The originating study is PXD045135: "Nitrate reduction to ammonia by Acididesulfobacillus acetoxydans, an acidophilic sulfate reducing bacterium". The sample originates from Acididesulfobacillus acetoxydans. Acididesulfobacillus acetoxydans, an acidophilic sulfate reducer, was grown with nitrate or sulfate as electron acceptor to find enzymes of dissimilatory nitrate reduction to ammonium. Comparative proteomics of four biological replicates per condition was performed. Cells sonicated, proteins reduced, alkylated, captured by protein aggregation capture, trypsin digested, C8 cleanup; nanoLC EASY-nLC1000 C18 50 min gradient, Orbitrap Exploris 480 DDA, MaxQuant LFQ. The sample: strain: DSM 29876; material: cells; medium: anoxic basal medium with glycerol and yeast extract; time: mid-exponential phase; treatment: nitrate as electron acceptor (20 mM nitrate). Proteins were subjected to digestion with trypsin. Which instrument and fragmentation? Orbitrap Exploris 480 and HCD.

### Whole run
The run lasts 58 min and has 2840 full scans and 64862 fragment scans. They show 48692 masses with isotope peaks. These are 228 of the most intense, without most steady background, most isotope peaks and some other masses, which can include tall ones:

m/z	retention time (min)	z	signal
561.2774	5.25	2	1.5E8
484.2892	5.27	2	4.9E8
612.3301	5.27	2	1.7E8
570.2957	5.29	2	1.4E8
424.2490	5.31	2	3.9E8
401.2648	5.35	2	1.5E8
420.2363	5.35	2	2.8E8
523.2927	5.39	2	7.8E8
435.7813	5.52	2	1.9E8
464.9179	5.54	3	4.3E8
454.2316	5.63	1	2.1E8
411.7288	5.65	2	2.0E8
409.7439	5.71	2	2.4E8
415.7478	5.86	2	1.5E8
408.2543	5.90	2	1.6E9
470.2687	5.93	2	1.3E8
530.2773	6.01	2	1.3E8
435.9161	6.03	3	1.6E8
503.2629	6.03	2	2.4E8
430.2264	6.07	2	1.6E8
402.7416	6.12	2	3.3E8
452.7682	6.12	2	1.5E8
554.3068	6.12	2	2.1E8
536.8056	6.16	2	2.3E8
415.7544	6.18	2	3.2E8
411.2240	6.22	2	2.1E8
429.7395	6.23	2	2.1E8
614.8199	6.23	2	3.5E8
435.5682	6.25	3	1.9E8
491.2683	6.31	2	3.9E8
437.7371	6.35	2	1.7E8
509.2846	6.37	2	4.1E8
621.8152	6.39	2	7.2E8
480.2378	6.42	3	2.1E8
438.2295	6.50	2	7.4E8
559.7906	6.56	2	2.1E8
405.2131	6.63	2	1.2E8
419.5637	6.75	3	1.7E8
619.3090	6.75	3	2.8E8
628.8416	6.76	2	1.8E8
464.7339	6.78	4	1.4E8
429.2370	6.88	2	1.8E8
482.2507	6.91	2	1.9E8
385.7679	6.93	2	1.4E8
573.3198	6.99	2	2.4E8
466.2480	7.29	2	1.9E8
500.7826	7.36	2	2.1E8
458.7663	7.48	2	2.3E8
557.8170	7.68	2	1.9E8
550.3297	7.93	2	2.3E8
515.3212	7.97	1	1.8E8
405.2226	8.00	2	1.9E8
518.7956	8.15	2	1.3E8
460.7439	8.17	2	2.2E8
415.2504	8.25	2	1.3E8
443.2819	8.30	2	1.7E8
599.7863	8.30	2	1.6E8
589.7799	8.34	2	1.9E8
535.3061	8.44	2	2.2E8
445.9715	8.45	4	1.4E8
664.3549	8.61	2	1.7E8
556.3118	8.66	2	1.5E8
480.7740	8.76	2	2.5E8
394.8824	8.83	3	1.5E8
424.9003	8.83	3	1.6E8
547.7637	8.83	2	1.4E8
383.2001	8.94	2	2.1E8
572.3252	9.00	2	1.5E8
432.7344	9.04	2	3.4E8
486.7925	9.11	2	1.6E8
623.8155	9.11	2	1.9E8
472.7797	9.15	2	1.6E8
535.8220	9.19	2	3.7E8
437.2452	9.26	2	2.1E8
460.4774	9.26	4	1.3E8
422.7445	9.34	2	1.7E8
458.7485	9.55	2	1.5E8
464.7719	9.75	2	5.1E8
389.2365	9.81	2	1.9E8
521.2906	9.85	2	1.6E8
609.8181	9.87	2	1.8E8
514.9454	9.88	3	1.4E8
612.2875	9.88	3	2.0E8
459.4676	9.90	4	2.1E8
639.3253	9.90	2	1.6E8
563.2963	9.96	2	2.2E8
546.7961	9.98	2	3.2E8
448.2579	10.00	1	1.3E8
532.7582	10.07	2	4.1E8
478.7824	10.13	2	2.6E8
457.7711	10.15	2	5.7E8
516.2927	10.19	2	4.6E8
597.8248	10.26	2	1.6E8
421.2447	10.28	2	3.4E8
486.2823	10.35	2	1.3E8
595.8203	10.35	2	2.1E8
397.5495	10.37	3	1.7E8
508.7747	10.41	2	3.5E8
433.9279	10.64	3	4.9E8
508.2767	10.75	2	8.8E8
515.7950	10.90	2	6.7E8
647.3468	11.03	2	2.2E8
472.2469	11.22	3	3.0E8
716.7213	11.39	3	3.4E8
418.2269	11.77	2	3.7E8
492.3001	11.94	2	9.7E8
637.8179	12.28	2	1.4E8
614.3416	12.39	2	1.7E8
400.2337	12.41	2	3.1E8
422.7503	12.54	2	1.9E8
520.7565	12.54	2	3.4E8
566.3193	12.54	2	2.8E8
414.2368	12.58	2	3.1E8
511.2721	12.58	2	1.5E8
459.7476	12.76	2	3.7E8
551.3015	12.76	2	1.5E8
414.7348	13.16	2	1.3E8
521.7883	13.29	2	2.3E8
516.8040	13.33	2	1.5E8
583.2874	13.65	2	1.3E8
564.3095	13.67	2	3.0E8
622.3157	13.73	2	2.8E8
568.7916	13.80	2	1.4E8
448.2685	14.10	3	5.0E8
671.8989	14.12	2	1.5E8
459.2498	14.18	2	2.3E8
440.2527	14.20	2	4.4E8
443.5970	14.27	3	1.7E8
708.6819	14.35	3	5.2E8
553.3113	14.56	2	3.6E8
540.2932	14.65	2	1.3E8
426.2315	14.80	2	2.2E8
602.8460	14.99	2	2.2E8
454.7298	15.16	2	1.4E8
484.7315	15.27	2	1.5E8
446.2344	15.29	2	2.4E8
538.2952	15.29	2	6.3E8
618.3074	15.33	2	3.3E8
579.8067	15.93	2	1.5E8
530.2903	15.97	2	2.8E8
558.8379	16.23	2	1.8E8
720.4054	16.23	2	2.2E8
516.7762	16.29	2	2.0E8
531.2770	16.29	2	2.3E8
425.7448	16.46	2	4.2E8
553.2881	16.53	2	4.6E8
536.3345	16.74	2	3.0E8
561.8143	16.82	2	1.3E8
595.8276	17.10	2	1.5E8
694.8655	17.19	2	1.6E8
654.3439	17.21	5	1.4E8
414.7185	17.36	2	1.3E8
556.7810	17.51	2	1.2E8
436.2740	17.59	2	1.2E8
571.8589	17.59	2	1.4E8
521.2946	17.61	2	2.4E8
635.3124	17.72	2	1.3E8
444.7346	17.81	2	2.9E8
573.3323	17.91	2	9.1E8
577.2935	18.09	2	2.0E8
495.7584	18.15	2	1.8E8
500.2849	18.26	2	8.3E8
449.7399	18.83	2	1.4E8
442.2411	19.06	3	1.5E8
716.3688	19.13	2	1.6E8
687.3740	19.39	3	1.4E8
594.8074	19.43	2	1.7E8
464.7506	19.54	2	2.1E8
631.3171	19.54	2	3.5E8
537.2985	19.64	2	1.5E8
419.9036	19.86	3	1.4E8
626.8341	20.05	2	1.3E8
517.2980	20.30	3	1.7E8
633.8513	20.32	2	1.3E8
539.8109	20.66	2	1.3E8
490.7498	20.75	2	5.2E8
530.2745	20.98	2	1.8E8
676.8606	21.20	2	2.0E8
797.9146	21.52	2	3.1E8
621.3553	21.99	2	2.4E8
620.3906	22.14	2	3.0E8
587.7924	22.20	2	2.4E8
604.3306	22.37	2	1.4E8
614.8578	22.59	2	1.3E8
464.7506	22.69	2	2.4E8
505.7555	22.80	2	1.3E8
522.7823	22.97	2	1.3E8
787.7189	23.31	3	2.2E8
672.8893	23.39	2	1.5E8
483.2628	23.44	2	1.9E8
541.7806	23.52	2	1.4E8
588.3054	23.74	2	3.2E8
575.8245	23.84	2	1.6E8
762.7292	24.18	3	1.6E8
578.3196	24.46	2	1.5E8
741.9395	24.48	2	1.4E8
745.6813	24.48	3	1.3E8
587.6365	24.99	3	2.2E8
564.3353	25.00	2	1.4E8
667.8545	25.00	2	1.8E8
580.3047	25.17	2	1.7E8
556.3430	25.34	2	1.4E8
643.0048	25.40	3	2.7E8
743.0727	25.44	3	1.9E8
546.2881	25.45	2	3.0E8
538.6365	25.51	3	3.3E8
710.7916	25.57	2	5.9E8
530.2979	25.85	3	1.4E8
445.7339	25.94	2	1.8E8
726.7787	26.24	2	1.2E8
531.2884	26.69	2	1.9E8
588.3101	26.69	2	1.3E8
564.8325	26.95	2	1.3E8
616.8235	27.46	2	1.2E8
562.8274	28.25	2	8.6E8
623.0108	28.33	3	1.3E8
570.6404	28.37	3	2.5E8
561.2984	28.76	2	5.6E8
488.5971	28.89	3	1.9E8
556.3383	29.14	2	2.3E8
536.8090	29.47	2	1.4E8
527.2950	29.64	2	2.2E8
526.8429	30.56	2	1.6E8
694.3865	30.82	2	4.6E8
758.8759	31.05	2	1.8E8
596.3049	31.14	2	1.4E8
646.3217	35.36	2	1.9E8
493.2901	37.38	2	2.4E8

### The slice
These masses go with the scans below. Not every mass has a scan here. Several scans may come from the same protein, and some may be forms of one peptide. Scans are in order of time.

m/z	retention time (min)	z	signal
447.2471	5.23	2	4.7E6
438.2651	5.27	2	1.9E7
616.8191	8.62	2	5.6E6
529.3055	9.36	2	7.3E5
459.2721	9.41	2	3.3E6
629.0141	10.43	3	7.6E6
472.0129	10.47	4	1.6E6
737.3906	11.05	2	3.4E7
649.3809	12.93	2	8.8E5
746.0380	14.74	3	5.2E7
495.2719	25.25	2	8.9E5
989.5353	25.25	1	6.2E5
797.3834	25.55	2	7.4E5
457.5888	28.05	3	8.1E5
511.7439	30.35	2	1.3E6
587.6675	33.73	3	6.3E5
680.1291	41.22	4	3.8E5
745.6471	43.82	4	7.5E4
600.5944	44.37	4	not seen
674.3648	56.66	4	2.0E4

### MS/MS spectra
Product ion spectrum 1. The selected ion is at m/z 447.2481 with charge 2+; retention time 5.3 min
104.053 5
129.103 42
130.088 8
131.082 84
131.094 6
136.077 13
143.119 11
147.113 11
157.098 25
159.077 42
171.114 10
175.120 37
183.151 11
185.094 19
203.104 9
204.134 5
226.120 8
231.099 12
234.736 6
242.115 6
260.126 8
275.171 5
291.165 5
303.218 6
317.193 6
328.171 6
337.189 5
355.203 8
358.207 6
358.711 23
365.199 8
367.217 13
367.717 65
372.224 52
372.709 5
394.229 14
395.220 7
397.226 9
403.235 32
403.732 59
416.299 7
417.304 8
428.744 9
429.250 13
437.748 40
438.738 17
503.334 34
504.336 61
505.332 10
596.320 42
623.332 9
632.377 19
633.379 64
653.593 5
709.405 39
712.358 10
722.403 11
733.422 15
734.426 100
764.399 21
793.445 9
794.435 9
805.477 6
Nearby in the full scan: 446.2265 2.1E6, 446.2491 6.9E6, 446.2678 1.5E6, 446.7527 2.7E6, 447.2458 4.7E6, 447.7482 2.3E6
Leading candidate: SPISHPQK - 0.99
Peak annotations:
129.103,y(1)-H2O
130.088,y(1)-NH3
147.113,y(1)
157.098,a(2)
185.094,b(2)
275.171,y(2)
355.203,y(6) 2+
372.224,y(3)
395.220,y(7)-NH3 2+
403.732,y(7) 2+
438.738,parent-NH3 2+
596.320,y(5)
709.405,y(6)

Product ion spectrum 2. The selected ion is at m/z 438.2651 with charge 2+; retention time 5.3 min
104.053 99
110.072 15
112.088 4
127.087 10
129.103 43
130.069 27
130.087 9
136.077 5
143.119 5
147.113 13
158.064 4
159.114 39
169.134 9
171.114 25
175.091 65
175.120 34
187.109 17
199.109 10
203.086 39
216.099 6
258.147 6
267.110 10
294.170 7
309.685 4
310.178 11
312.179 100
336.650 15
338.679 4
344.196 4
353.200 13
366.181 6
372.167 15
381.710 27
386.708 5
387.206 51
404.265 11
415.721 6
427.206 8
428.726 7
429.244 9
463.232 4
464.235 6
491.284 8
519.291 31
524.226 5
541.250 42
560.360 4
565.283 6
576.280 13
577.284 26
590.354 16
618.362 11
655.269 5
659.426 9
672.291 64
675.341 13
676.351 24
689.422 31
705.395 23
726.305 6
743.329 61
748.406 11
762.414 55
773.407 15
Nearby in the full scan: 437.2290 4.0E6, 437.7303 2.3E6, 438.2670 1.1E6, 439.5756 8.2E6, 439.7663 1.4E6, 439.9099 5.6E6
Leading candidate: SVVVDKTK - 0.90
Peak annotations:
129.103,y(1)-H2O
130.087,y(1)-NH3
147.113,y(1)
159.114,a(2)
187.109,b(2)
491.284,y(4)
590.354,y(5)
689.422,y(6)
Likely co-fragmented peptide: MAMNDHR (2+, m/z 437.69): y(1) 175.120, b(2) 203.086, y(2) 312.179, y(3) 427.206, y(4) 541.250, y(5) 672.291, y(6) 743.329

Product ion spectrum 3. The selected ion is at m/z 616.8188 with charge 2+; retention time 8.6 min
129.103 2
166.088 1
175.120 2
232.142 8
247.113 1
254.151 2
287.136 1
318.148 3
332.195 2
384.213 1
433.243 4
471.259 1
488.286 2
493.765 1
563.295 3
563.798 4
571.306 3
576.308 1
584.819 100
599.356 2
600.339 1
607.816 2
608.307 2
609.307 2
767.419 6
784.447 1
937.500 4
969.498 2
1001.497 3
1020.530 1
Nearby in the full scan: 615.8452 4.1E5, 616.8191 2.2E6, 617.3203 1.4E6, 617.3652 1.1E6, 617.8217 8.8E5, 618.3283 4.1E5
Leading candidate: VM(ox)AMPARVEGR - 0.99
Peak annotations:
175.120,y(1)
232.142,y(2)
247.113,b(2)
254.151,b(3)-CH4SO
318.148,b(3)
384.213,y(7)-NH3 2+
493.765,y(9) 2+
584.819,parent-CH4SO 2+
607.816,parent-H2O 2+
608.307,parent-NH3 2+
767.419,y(7)-NH3
784.447,y(7)
937.500,b(9)-CH4SO
969.498,y(9)-NH3
1001.497,b(9)

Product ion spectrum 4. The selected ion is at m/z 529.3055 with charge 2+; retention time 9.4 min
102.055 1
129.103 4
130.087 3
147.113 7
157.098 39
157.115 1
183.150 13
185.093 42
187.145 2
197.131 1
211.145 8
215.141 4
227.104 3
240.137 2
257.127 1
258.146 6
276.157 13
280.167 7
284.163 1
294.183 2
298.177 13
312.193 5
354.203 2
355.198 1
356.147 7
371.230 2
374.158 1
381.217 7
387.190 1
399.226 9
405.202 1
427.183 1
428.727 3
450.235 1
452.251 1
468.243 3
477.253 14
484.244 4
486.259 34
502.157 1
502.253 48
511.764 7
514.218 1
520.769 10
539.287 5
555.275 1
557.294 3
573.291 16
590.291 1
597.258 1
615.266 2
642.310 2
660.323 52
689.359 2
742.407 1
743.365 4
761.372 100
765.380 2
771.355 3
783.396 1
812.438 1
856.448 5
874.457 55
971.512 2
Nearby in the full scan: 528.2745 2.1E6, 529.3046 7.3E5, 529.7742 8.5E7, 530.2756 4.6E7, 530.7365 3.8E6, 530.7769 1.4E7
Leading candidate: no reliable match

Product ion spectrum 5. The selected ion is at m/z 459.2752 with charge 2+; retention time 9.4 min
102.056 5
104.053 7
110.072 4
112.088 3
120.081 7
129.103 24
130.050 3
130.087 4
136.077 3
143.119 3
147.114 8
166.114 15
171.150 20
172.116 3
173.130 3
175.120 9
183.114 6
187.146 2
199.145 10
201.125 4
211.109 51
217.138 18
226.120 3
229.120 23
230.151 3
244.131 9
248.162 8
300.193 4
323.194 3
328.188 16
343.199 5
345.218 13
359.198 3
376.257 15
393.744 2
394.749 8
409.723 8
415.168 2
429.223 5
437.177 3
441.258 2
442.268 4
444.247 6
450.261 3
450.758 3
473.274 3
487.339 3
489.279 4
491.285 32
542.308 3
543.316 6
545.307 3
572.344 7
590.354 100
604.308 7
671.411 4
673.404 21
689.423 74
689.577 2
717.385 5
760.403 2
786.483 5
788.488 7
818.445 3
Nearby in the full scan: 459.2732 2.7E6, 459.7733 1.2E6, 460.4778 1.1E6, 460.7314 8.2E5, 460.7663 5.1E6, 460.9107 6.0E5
Compared with scan 2, the neutral mass is about 42.02 Da heavier. The peaks in common include that scan's y(1), y(4), y(5) and y(6).
Leading candidate: (ac)-SVVVDKTK - 0.90
Peak annotations:
102.056,a(1)
129.103,y(1)-H2O
130.050,b(1)
130.087,y(1)-NH3
147.114,y(1)
171.150,internal VV-CO
199.145,internal VV
201.125,a(2)
211.109,b(2)-H2O
229.120,b(2)
230.151,y(2)-H2O
244.131,internal DK
248.162,y(2)
300.193,a(3)
328.188,b(3)
343.199,internal VDK
345.218,y(6) 2+
376.257,y(3)
394.749,y(7) 2+
442.268,internal VVDK
444.247,internal VDKT
450.758,parent-NH3 2+
473.274,y(4)-H2O
491.285,y(4)
572.344,y(5)-H2O
590.354,y(5)
671.411,y(6)-H2O
689.423,y(6)
788.488,y(7)

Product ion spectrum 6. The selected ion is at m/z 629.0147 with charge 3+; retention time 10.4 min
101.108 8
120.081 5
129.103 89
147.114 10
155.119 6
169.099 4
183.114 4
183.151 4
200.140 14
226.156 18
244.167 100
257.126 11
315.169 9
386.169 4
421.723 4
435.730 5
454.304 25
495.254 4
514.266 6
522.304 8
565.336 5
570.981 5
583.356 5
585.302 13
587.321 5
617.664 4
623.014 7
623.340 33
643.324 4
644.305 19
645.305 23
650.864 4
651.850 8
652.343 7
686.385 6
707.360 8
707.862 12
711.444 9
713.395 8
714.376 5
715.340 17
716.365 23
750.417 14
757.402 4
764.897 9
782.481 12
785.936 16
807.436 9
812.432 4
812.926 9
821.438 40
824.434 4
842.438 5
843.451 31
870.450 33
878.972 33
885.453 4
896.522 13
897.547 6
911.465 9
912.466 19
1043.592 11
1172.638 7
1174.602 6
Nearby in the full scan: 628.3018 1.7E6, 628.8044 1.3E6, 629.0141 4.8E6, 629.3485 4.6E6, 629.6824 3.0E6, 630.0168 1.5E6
Leading candidate: KADAGAAKEFNAKEPLPK - 0.99
Peak annotations:
101.108,a(1)
120.081,immonium F
129.103,y(1)-H2O
147.114,y(1)
183.114,b(2)-NH3
200.140,b(2)
226.156,y(2)-H2O
244.167,y(2)
315.169,b(3)
421.723,b(9) 2+
454.304,y(4)
495.254,b(10) 2+
514.266,b(6)
522.304,y(9) 2+
565.336,y(5)-H2O
583.356,y(5)
585.302,b(7)
623.014,parent-H2O 3+
623.340,parent-NH3 3+
643.324,b(13)-NH3 2+
650.864,y(11) 2+
651.850,b(13) 2+
686.385,y(12) 2+
707.360,b(14)-H2O 2+
707.862,b(14)-NH3 2+
711.444,y(6)
713.395,b(8)
716.365,b(14) 2+
750.417,y(14) 2+
764.897,b(15) 2+
782.481,y(7)
785.936,y(15) 2+
812.432,b(16)-H2O 2+
812.926,b(16)-NH3 2+
821.438,b(16) 2+
824.434,b(9)-H2O
842.438,b(9)
843.451,y(16) 2+
870.450,y(17)-NH3 2+
878.972,y(17) 2+
896.522,y(8)
1043.592,y(9)
1172.638,y(10)
1174.602,b(12)

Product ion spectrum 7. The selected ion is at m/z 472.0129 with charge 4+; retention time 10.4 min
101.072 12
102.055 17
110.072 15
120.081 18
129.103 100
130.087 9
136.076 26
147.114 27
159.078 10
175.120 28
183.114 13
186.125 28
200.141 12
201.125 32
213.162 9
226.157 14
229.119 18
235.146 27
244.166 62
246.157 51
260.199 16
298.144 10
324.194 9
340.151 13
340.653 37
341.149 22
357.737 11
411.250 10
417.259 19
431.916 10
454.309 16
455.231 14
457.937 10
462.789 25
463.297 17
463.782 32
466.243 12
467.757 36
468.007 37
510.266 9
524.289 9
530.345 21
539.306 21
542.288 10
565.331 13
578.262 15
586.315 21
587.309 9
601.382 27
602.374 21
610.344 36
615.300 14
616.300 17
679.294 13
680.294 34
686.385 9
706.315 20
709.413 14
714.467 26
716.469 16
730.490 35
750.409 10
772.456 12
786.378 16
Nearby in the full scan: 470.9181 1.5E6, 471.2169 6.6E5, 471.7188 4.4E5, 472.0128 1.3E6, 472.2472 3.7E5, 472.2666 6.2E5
Same neutral mass as scan 6, in a different charge state and at about the same time. Recurring here: that scan's b(2), y(1), y(2), y(4), y(12) 2+ and y(14) 2+.
Leading candidate: KADAGAAKEFNAKEPLPK - 0.99
Peak annotations:
102.055,immonium E
120.081,immonium F
129.103,y(1)-H2O
130.087,y(1)-NH3
147.114,y(1)
183.114,b(2)-NH3
200.141,b(2)
226.157,y(2)-H2O
244.166,y(2)
298.144,b(3)-NH3
454.309,y(4)
467.757,parent-NH3 4+
468.007,parent-NH3 4+ isotope
510.266,b(15) 3+
524.289,y(15) 3+
565.331,y(5)-H2O
586.315,y(17) 3+
686.385,y(12) 2+
750.409,y(14) 2+
Likely co-fragmented peptide: HVDPEQVAQHVR (3+, m/z 472.25): y(1) 175.120, y(3) 411.250, y(4) 539.306, b(5) 578.262, y(5) 610.344, b(6) 706.315, y(6) 709.413

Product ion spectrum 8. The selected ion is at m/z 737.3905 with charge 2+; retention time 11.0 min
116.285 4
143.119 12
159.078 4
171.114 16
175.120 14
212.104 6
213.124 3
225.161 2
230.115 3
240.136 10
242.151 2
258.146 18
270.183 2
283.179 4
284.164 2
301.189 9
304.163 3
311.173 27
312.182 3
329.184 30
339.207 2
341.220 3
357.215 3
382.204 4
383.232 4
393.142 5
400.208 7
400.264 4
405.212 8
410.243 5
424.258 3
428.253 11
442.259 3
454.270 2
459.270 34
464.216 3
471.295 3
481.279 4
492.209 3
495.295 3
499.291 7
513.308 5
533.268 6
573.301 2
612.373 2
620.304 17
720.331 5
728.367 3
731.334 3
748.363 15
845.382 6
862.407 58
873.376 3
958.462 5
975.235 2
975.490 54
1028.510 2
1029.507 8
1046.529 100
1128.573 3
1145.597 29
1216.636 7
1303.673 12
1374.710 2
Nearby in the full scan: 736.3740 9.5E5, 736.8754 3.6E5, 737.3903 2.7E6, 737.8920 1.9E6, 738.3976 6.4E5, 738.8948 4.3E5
Leading candidate: VASAVALNQSQTER - 0.99
Peak annotations:
143.119,a(2)
159.078,internal AS
171.114,b(2)
175.120,y(1)
212.104,internal QT-H2O
230.115,internal QT
240.136,b(3)-H2O
242.151,internal AVA
258.146,b(3)
301.189,a(4)
304.163,y(2)
311.173,b(4)-H2O
329.184,b(4)
405.212,y(3)
410.243,b(5)-H2O
428.253,b(5)
471.295,a(6)
481.279,b(6)-H2O
499.291,b(6)
533.268,y(4)
573.301,y(10) 2+
612.373,b(7)
620.304,y(5)
731.334,y(6)-NH3
748.363,y(6)
845.382,y(7)-NH3
862.407,y(7)
958.462,y(8)-NH3
975.490,y(8)
1028.510,y(9)-H2O
1029.507,y(9)-NH3
1046.529,y(9)
1128.573,y(10)-NH3
1145.597,y(10)
1216.636,y(11)
1303.673,y(12)
1374.710,y(13)

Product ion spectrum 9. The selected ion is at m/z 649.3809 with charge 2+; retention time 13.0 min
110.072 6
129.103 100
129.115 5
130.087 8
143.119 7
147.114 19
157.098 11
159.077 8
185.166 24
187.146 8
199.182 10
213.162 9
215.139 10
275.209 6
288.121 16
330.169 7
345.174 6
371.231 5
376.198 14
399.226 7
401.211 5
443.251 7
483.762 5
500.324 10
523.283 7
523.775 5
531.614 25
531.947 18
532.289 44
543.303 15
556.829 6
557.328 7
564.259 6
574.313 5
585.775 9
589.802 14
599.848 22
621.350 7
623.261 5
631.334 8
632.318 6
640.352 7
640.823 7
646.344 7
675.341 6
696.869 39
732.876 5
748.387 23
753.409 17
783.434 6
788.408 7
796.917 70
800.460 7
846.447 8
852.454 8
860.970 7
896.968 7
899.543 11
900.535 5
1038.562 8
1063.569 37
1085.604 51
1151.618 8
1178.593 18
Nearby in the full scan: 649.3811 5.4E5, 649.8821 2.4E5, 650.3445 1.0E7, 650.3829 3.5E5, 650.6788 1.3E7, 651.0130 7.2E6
Leading candidate: VLGEVERTPGIK - 0.99
Peak annotations:
129.103,y(1)-H2O
129.115,immonium R
130.087,y(1)-NH3
147.114,y(1)
185.166,a(2)
213.162,b(2)
371.231,a(4)
399.226,b(4)
543.303,y(10) 2+
599.848,y(11) 2+
783.434,b(7)
800.460,y(7)
899.543,y(8)
1038.562,b(10)
1085.604,y(10)

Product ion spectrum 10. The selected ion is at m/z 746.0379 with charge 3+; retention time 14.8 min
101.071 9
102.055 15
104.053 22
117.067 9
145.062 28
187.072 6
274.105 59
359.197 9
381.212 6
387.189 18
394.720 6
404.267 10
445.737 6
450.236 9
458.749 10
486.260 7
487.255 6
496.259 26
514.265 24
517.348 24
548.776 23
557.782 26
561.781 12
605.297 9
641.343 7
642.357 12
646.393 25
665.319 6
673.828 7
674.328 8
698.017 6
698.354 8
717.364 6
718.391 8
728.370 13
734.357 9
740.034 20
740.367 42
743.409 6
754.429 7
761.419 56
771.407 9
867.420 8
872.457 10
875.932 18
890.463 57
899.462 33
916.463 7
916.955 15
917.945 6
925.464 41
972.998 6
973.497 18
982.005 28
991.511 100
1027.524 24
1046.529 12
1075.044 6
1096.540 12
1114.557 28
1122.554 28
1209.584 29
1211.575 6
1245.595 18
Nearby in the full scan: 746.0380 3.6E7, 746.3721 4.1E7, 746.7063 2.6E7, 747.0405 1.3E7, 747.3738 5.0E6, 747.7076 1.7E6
Leading candidate: SGEIVREQQSMTEDEIRTK - 0.99
Peak annotations:
101.071,immonium Q
102.055,immonium E
104.053,immonium M
117.067,a(2)
145.062,b(2)
187.072,internal GE
274.105,b(3)
359.197,a(4)
381.212,y(6) 2+
387.189,b(4)
404.267,y(3)
445.737,y(7) 2+
450.236,b(8) 2+
486.260,b(5)
487.255,y(8)-H2O 2+
496.259,y(8) 2+
514.265,b(9) 2+
517.348,y(4)
548.776,b(10)-H2O 2+
557.782,b(10) 2+
561.781,y(9) 2+
605.297,y(10) 2+
642.357,b(6)
646.393,y(5)
665.319,b(12)-NH3 2+
673.828,b(12) 2+
674.328,b(12) 2+ isotope
698.017,y(17) 3+
698.354,y(17) 3+ isotope
740.034,parent-H2O 3+
740.367,parent-NH3 3+
743.409,y(6)-H2O
761.419,y(6)
771.407,b(7)
867.420,y(14)-NH3 2+
872.457,y(7)-H2O
875.932,y(14) 2+
890.463,y(7)
899.462,b(8)
916.463,y(15)-H2O 2+
916.955,y(15)-NH3 2+
925.464,y(15) 2+
972.998,y(16)-H2O 2+
973.497,y(8)-H2O
982.005,y(16) 2+
991.511,y(8)
1027.524,b(9)
1046.529,y(17) 2+
1075.044,y(18) 2+
1096.540,b(10)-H2O
1114.557,b(10)
1122.554,y(9)
1209.584,y(10)
1245.595,b(11)

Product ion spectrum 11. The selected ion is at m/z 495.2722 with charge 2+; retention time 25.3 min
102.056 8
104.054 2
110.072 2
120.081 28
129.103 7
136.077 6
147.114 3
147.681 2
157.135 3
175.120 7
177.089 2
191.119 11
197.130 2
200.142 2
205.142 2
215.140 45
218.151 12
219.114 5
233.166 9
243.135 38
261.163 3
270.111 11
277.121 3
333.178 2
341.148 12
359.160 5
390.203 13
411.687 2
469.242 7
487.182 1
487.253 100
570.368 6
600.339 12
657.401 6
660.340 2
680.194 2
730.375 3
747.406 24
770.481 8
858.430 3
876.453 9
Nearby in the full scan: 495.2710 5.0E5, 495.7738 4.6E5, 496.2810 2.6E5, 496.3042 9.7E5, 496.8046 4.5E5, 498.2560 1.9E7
Leading candidate: LEFIPGDAK - 0.99
Peak annotations:
102.056,immonium E
120.081,immonium F
129.103,y(1)-H2O
147.114,y(1)
200.142,y(2)-H2O
215.140,a(2)
218.151,y(2)
233.166,internal FI-CO
243.135,b(2)
261.163,internal FI
270.111,internal PGD
277.121,internal EF
333.178,y(3)
341.148,internal PGDA
390.203,b(3)
469.242,y(5)-H2O
487.253,y(5)
600.339,b(5)
730.375,y(7)-NH3
747.406,y(7)
858.430,y(8)-H2O
876.453,y(8)

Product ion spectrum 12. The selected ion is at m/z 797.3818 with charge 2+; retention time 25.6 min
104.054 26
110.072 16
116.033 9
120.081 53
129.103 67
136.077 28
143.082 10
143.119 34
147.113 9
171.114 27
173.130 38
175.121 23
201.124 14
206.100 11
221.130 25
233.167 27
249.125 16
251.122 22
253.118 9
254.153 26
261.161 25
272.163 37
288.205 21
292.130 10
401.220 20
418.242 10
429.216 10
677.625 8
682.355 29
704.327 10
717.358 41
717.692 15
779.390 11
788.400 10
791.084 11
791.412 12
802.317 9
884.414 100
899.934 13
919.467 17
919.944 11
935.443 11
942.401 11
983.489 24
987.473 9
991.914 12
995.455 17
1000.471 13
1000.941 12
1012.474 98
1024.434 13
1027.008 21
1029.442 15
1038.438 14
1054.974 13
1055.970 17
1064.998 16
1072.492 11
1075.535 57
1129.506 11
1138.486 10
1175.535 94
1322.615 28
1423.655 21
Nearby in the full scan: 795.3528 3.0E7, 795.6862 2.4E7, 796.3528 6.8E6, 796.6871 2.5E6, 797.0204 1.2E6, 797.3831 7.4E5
Leading candidate: GITFYQSDYTSGVR - 0.99
Peak annotations:
120.081,immonium F
136.077,immonium Y
143.119,a(2)
171.114,b(2)
175.121,y(1)
221.130,internal TF-CO
249.125,internal TF
254.153,b(3)-H2O
272.163,b(3)
292.130,internal YQ
401.220,b(4)-H2O
418.242,y(4)
682.355,y(6)
884.414,y(8)
995.455,y(9)-NH3
1012.474,y(9)
1175.535,y(10)
1322.615,y(11)
1423.655,y(12)

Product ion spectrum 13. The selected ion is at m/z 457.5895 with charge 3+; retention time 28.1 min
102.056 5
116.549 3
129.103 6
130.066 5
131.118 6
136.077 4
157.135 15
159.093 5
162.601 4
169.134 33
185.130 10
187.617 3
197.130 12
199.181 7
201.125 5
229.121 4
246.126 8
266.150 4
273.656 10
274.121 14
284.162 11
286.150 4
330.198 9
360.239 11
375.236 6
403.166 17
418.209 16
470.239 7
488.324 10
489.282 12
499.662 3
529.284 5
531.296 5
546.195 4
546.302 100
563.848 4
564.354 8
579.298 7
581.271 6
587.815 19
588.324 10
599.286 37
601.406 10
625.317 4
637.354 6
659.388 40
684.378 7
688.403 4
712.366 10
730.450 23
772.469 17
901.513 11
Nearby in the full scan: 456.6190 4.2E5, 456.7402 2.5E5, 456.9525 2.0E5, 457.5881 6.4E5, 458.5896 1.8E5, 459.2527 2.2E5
Leading candidate: PVSWELLGEGRK - 0.99
Peak annotations:
102.056,immonium E
129.103,y(1)-H2O
159.093,immonium W
169.134,a(2)
197.130,b(2)
246.126,internal SW-CO
266.150,b(3)-H2O
273.656,y(5) 2+
274.121,internal SW
284.162,b(3)
330.198,y(6) 2+
360.239,y(3)
403.166,internal SWE
470.239,b(4)
489.282,y(4)
529.284,y(5)-NH3
546.302,y(5)
579.298,y(10)-NH3 2+
581.271,b(5)-H2O
587.815,y(10) 2+
599.286,b(5)
637.354,y(11) 2+
659.388,y(6)
684.378,a(6)
712.366,b(6)
772.469,y(7)
901.513,y(8)

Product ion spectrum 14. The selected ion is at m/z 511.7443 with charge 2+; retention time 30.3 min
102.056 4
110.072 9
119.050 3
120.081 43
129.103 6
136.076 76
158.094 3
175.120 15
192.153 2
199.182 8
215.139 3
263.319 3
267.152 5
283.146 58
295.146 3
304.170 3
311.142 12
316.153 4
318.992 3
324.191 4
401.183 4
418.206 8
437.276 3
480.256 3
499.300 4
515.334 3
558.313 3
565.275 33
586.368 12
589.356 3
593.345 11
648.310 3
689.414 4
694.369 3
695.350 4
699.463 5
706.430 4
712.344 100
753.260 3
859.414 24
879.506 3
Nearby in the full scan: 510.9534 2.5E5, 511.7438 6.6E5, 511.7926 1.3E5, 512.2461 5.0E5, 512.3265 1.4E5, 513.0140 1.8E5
Leading candidate: YFFFNER - 0.99
Peak annotations:
102.056,immonium E
120.081,immonium F
136.076,immonium Y
158.094,y(1)-NH3
175.120,y(1)
267.152,internal FF-CO
283.146,a(2)
295.146,internal FF
311.142,b(2)
401.183,y(3)-NH3
418.206,y(3)
565.275,y(4)
712.344,y(5)
859.414,y(6)

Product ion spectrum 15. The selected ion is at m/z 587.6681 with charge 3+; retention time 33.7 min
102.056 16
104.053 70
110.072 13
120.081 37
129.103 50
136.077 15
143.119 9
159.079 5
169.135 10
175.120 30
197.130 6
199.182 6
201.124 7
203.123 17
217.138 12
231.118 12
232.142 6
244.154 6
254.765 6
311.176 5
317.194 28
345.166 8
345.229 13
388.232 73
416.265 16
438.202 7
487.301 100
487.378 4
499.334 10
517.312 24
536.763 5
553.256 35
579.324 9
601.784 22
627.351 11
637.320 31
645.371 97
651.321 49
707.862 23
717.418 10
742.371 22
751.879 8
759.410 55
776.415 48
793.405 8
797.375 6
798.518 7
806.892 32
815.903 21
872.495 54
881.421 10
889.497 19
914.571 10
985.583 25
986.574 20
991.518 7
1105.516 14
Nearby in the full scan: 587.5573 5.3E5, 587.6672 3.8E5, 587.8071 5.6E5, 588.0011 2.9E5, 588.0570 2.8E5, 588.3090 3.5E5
Leading candidate: KYQPEIILMGATAIGR - 0.99
Peak annotations:
102.056,immonium E
104.053,immonium M
136.077,immonium Y
175.120,y(1)
232.142,y(2)
345.229,y(3)
416.265,y(4)
517.312,y(5)
645.371,y(7)
759.410,b(6)
776.415,y(8)
872.495,b(7)
889.497,y(9)
985.583,b(8)
Likely co-fragmented peptide: MVNIAMHGHNPVLSEMVVAAAR (4+, m/z 587.55): b(2) 231.118, y(3) 317.194, y(4) 388.232, y(5) 487.301, y(7) 717.418, b(10) 1105.516

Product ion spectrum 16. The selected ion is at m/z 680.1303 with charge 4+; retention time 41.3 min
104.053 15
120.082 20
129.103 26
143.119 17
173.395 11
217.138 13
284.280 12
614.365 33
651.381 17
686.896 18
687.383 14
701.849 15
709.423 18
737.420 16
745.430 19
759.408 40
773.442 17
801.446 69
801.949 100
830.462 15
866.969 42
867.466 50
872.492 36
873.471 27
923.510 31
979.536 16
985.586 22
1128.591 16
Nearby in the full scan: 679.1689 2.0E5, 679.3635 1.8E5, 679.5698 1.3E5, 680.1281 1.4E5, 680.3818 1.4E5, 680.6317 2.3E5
Against scan 15, the neutral mass is about 956.51 Da heavier. The peaks in common include scan 15's b(6), b(7) and b(8).
Leading candidate: KYQPEIILMGATAIGRDVFPAVATR - 0.90
Peak annotations:
104.053,immonium M
120.082,immonium F
614.365,y(6)
651.381,y(12) 2+
686.896,y(13) 2+
737.420,y(14) 2+
759.408,b(6)
801.446,y(16) 2+
801.949,y(16) 2+ isotope
866.969,y(17) 2+
867.466,y(17) 2+ isotope
872.492,b(7)
923.510,y(18) 2+
985.586,b(8)

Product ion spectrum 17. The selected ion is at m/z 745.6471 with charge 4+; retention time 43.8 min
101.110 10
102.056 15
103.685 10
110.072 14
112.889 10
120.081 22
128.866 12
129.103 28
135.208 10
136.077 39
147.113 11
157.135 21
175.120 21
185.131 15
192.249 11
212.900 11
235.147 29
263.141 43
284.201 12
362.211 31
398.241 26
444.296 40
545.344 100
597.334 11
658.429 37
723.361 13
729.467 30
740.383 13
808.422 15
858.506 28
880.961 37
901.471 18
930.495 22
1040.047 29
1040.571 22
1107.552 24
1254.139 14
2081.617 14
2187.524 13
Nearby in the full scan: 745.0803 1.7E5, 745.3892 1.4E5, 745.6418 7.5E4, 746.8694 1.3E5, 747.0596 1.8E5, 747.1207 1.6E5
Leading candidate: VYVIDDPVLENFRTEPYAEAITGLVR - 0.90
Peak annotations:
102.056,immonium E
120.081,immonium F
136.077,immonium Y
157.135,internal AI-CO
175.120,y(1)
185.131,internal AI
235.147,a(2)
263.141,b(2)
362.211,b(3)
444.296,y(4)
545.344,y(5)
658.429,y(6)
729.467,y(7)
858.506,y(8)
901.471,b(8)
1040.047,y(18) 2+

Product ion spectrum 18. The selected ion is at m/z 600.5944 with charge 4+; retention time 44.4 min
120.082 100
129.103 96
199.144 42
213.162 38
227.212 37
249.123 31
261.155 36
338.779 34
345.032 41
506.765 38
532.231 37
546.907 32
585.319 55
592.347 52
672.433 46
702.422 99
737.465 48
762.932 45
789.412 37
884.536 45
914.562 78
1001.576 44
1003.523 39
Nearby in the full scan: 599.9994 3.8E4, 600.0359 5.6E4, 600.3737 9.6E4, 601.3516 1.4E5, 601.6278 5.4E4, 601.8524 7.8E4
Leading candidate: no peptide assigned

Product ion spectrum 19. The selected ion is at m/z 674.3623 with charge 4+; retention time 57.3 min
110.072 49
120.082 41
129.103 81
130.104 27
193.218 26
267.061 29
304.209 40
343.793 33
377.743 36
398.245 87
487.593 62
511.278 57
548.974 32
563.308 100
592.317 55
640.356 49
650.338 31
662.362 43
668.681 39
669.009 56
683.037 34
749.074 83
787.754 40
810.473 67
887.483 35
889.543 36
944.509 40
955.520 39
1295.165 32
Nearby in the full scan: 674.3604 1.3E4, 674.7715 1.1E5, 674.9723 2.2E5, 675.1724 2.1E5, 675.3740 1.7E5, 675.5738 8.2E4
Leading candidate: no reliable match

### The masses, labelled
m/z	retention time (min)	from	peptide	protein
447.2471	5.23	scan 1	SPISHPQK	rpmD
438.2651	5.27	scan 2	SVVVDKTK	Electron transfer flavoprotein subunit alpha (A0A8S0WGG4)
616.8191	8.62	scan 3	VM(ox)AMPARVEGR	Electron transfer flavoprotein subunit alpha (A0A8S0WGG4)
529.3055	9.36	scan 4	unknown	-
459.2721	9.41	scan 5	(ac)-SVVVDKTK	Electron transfer flavoprotein subunit alpha (A0A8S0WGG4)
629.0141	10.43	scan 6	KADAGAAKEFNAKEPLPK	Electron transfer flavoprotein subunit alpha (A0A8S0WGG4)
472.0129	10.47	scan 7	KADAGAAKEFNAKEPLPK	Electron transfer flavoprotein subunit alpha (A0A8S0WGG4)
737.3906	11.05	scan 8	VASAVALNQSQTER	atpH
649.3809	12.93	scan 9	VLGEVERTPGIK	short-chain-enoyl-CoA hydratase (A0A8S0WXR9)
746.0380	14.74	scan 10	SGEIVREQQSMTEDEIRTK	Electron transfer flavoprotein subunit alpha (A0A8S0WGG4)
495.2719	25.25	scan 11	LEFIPGDAK	Electron transfer flavoprotein subunit alpha (A0A8S0WGG4)
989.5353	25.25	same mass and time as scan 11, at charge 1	LEFIPGDAK	Electron transfer flavoprotein subunit alpha (A0A8S0WGG4)
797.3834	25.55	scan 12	GITFYQSDYTSGVR	ResB protein (A0A8S0XVJ1)
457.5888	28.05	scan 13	PVSWELLGEGRK	Electron transfer flavoprotein subunit alpha (A0A8S0WGG4)
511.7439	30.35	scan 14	YFFFNER	DedA protein (A0A8S0X509)
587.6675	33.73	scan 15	KYQPEIILMGATAIGR	Electron transfer flavoprotein subunit alpha (A0A8S0WGG4)
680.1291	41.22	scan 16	KYQPEIILMGATAIGRDVFPAVATR	Electron transfer flavoprotein subunit alpha (A0A8S0WGG4)
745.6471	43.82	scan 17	VYVIDDPVLENFRTEPYAEAITGLVR	Electron transfer flavoprotein subunit alpha (A0A8S0WGG4)
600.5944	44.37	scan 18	unknown	-
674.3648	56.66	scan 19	unknown	-

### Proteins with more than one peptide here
- Scans 2, 3, 5, 6, 7, 10, 11, 13, 15, 16 and 17: 9 peptides of Electron transfer flavoprotein subunit alpha (DEACI_2542, A0A8S0WGG4). These scans cover residues 2-9, 67-84, 122-133, 166-216, 268-297 and 299-307 of its 439 residues.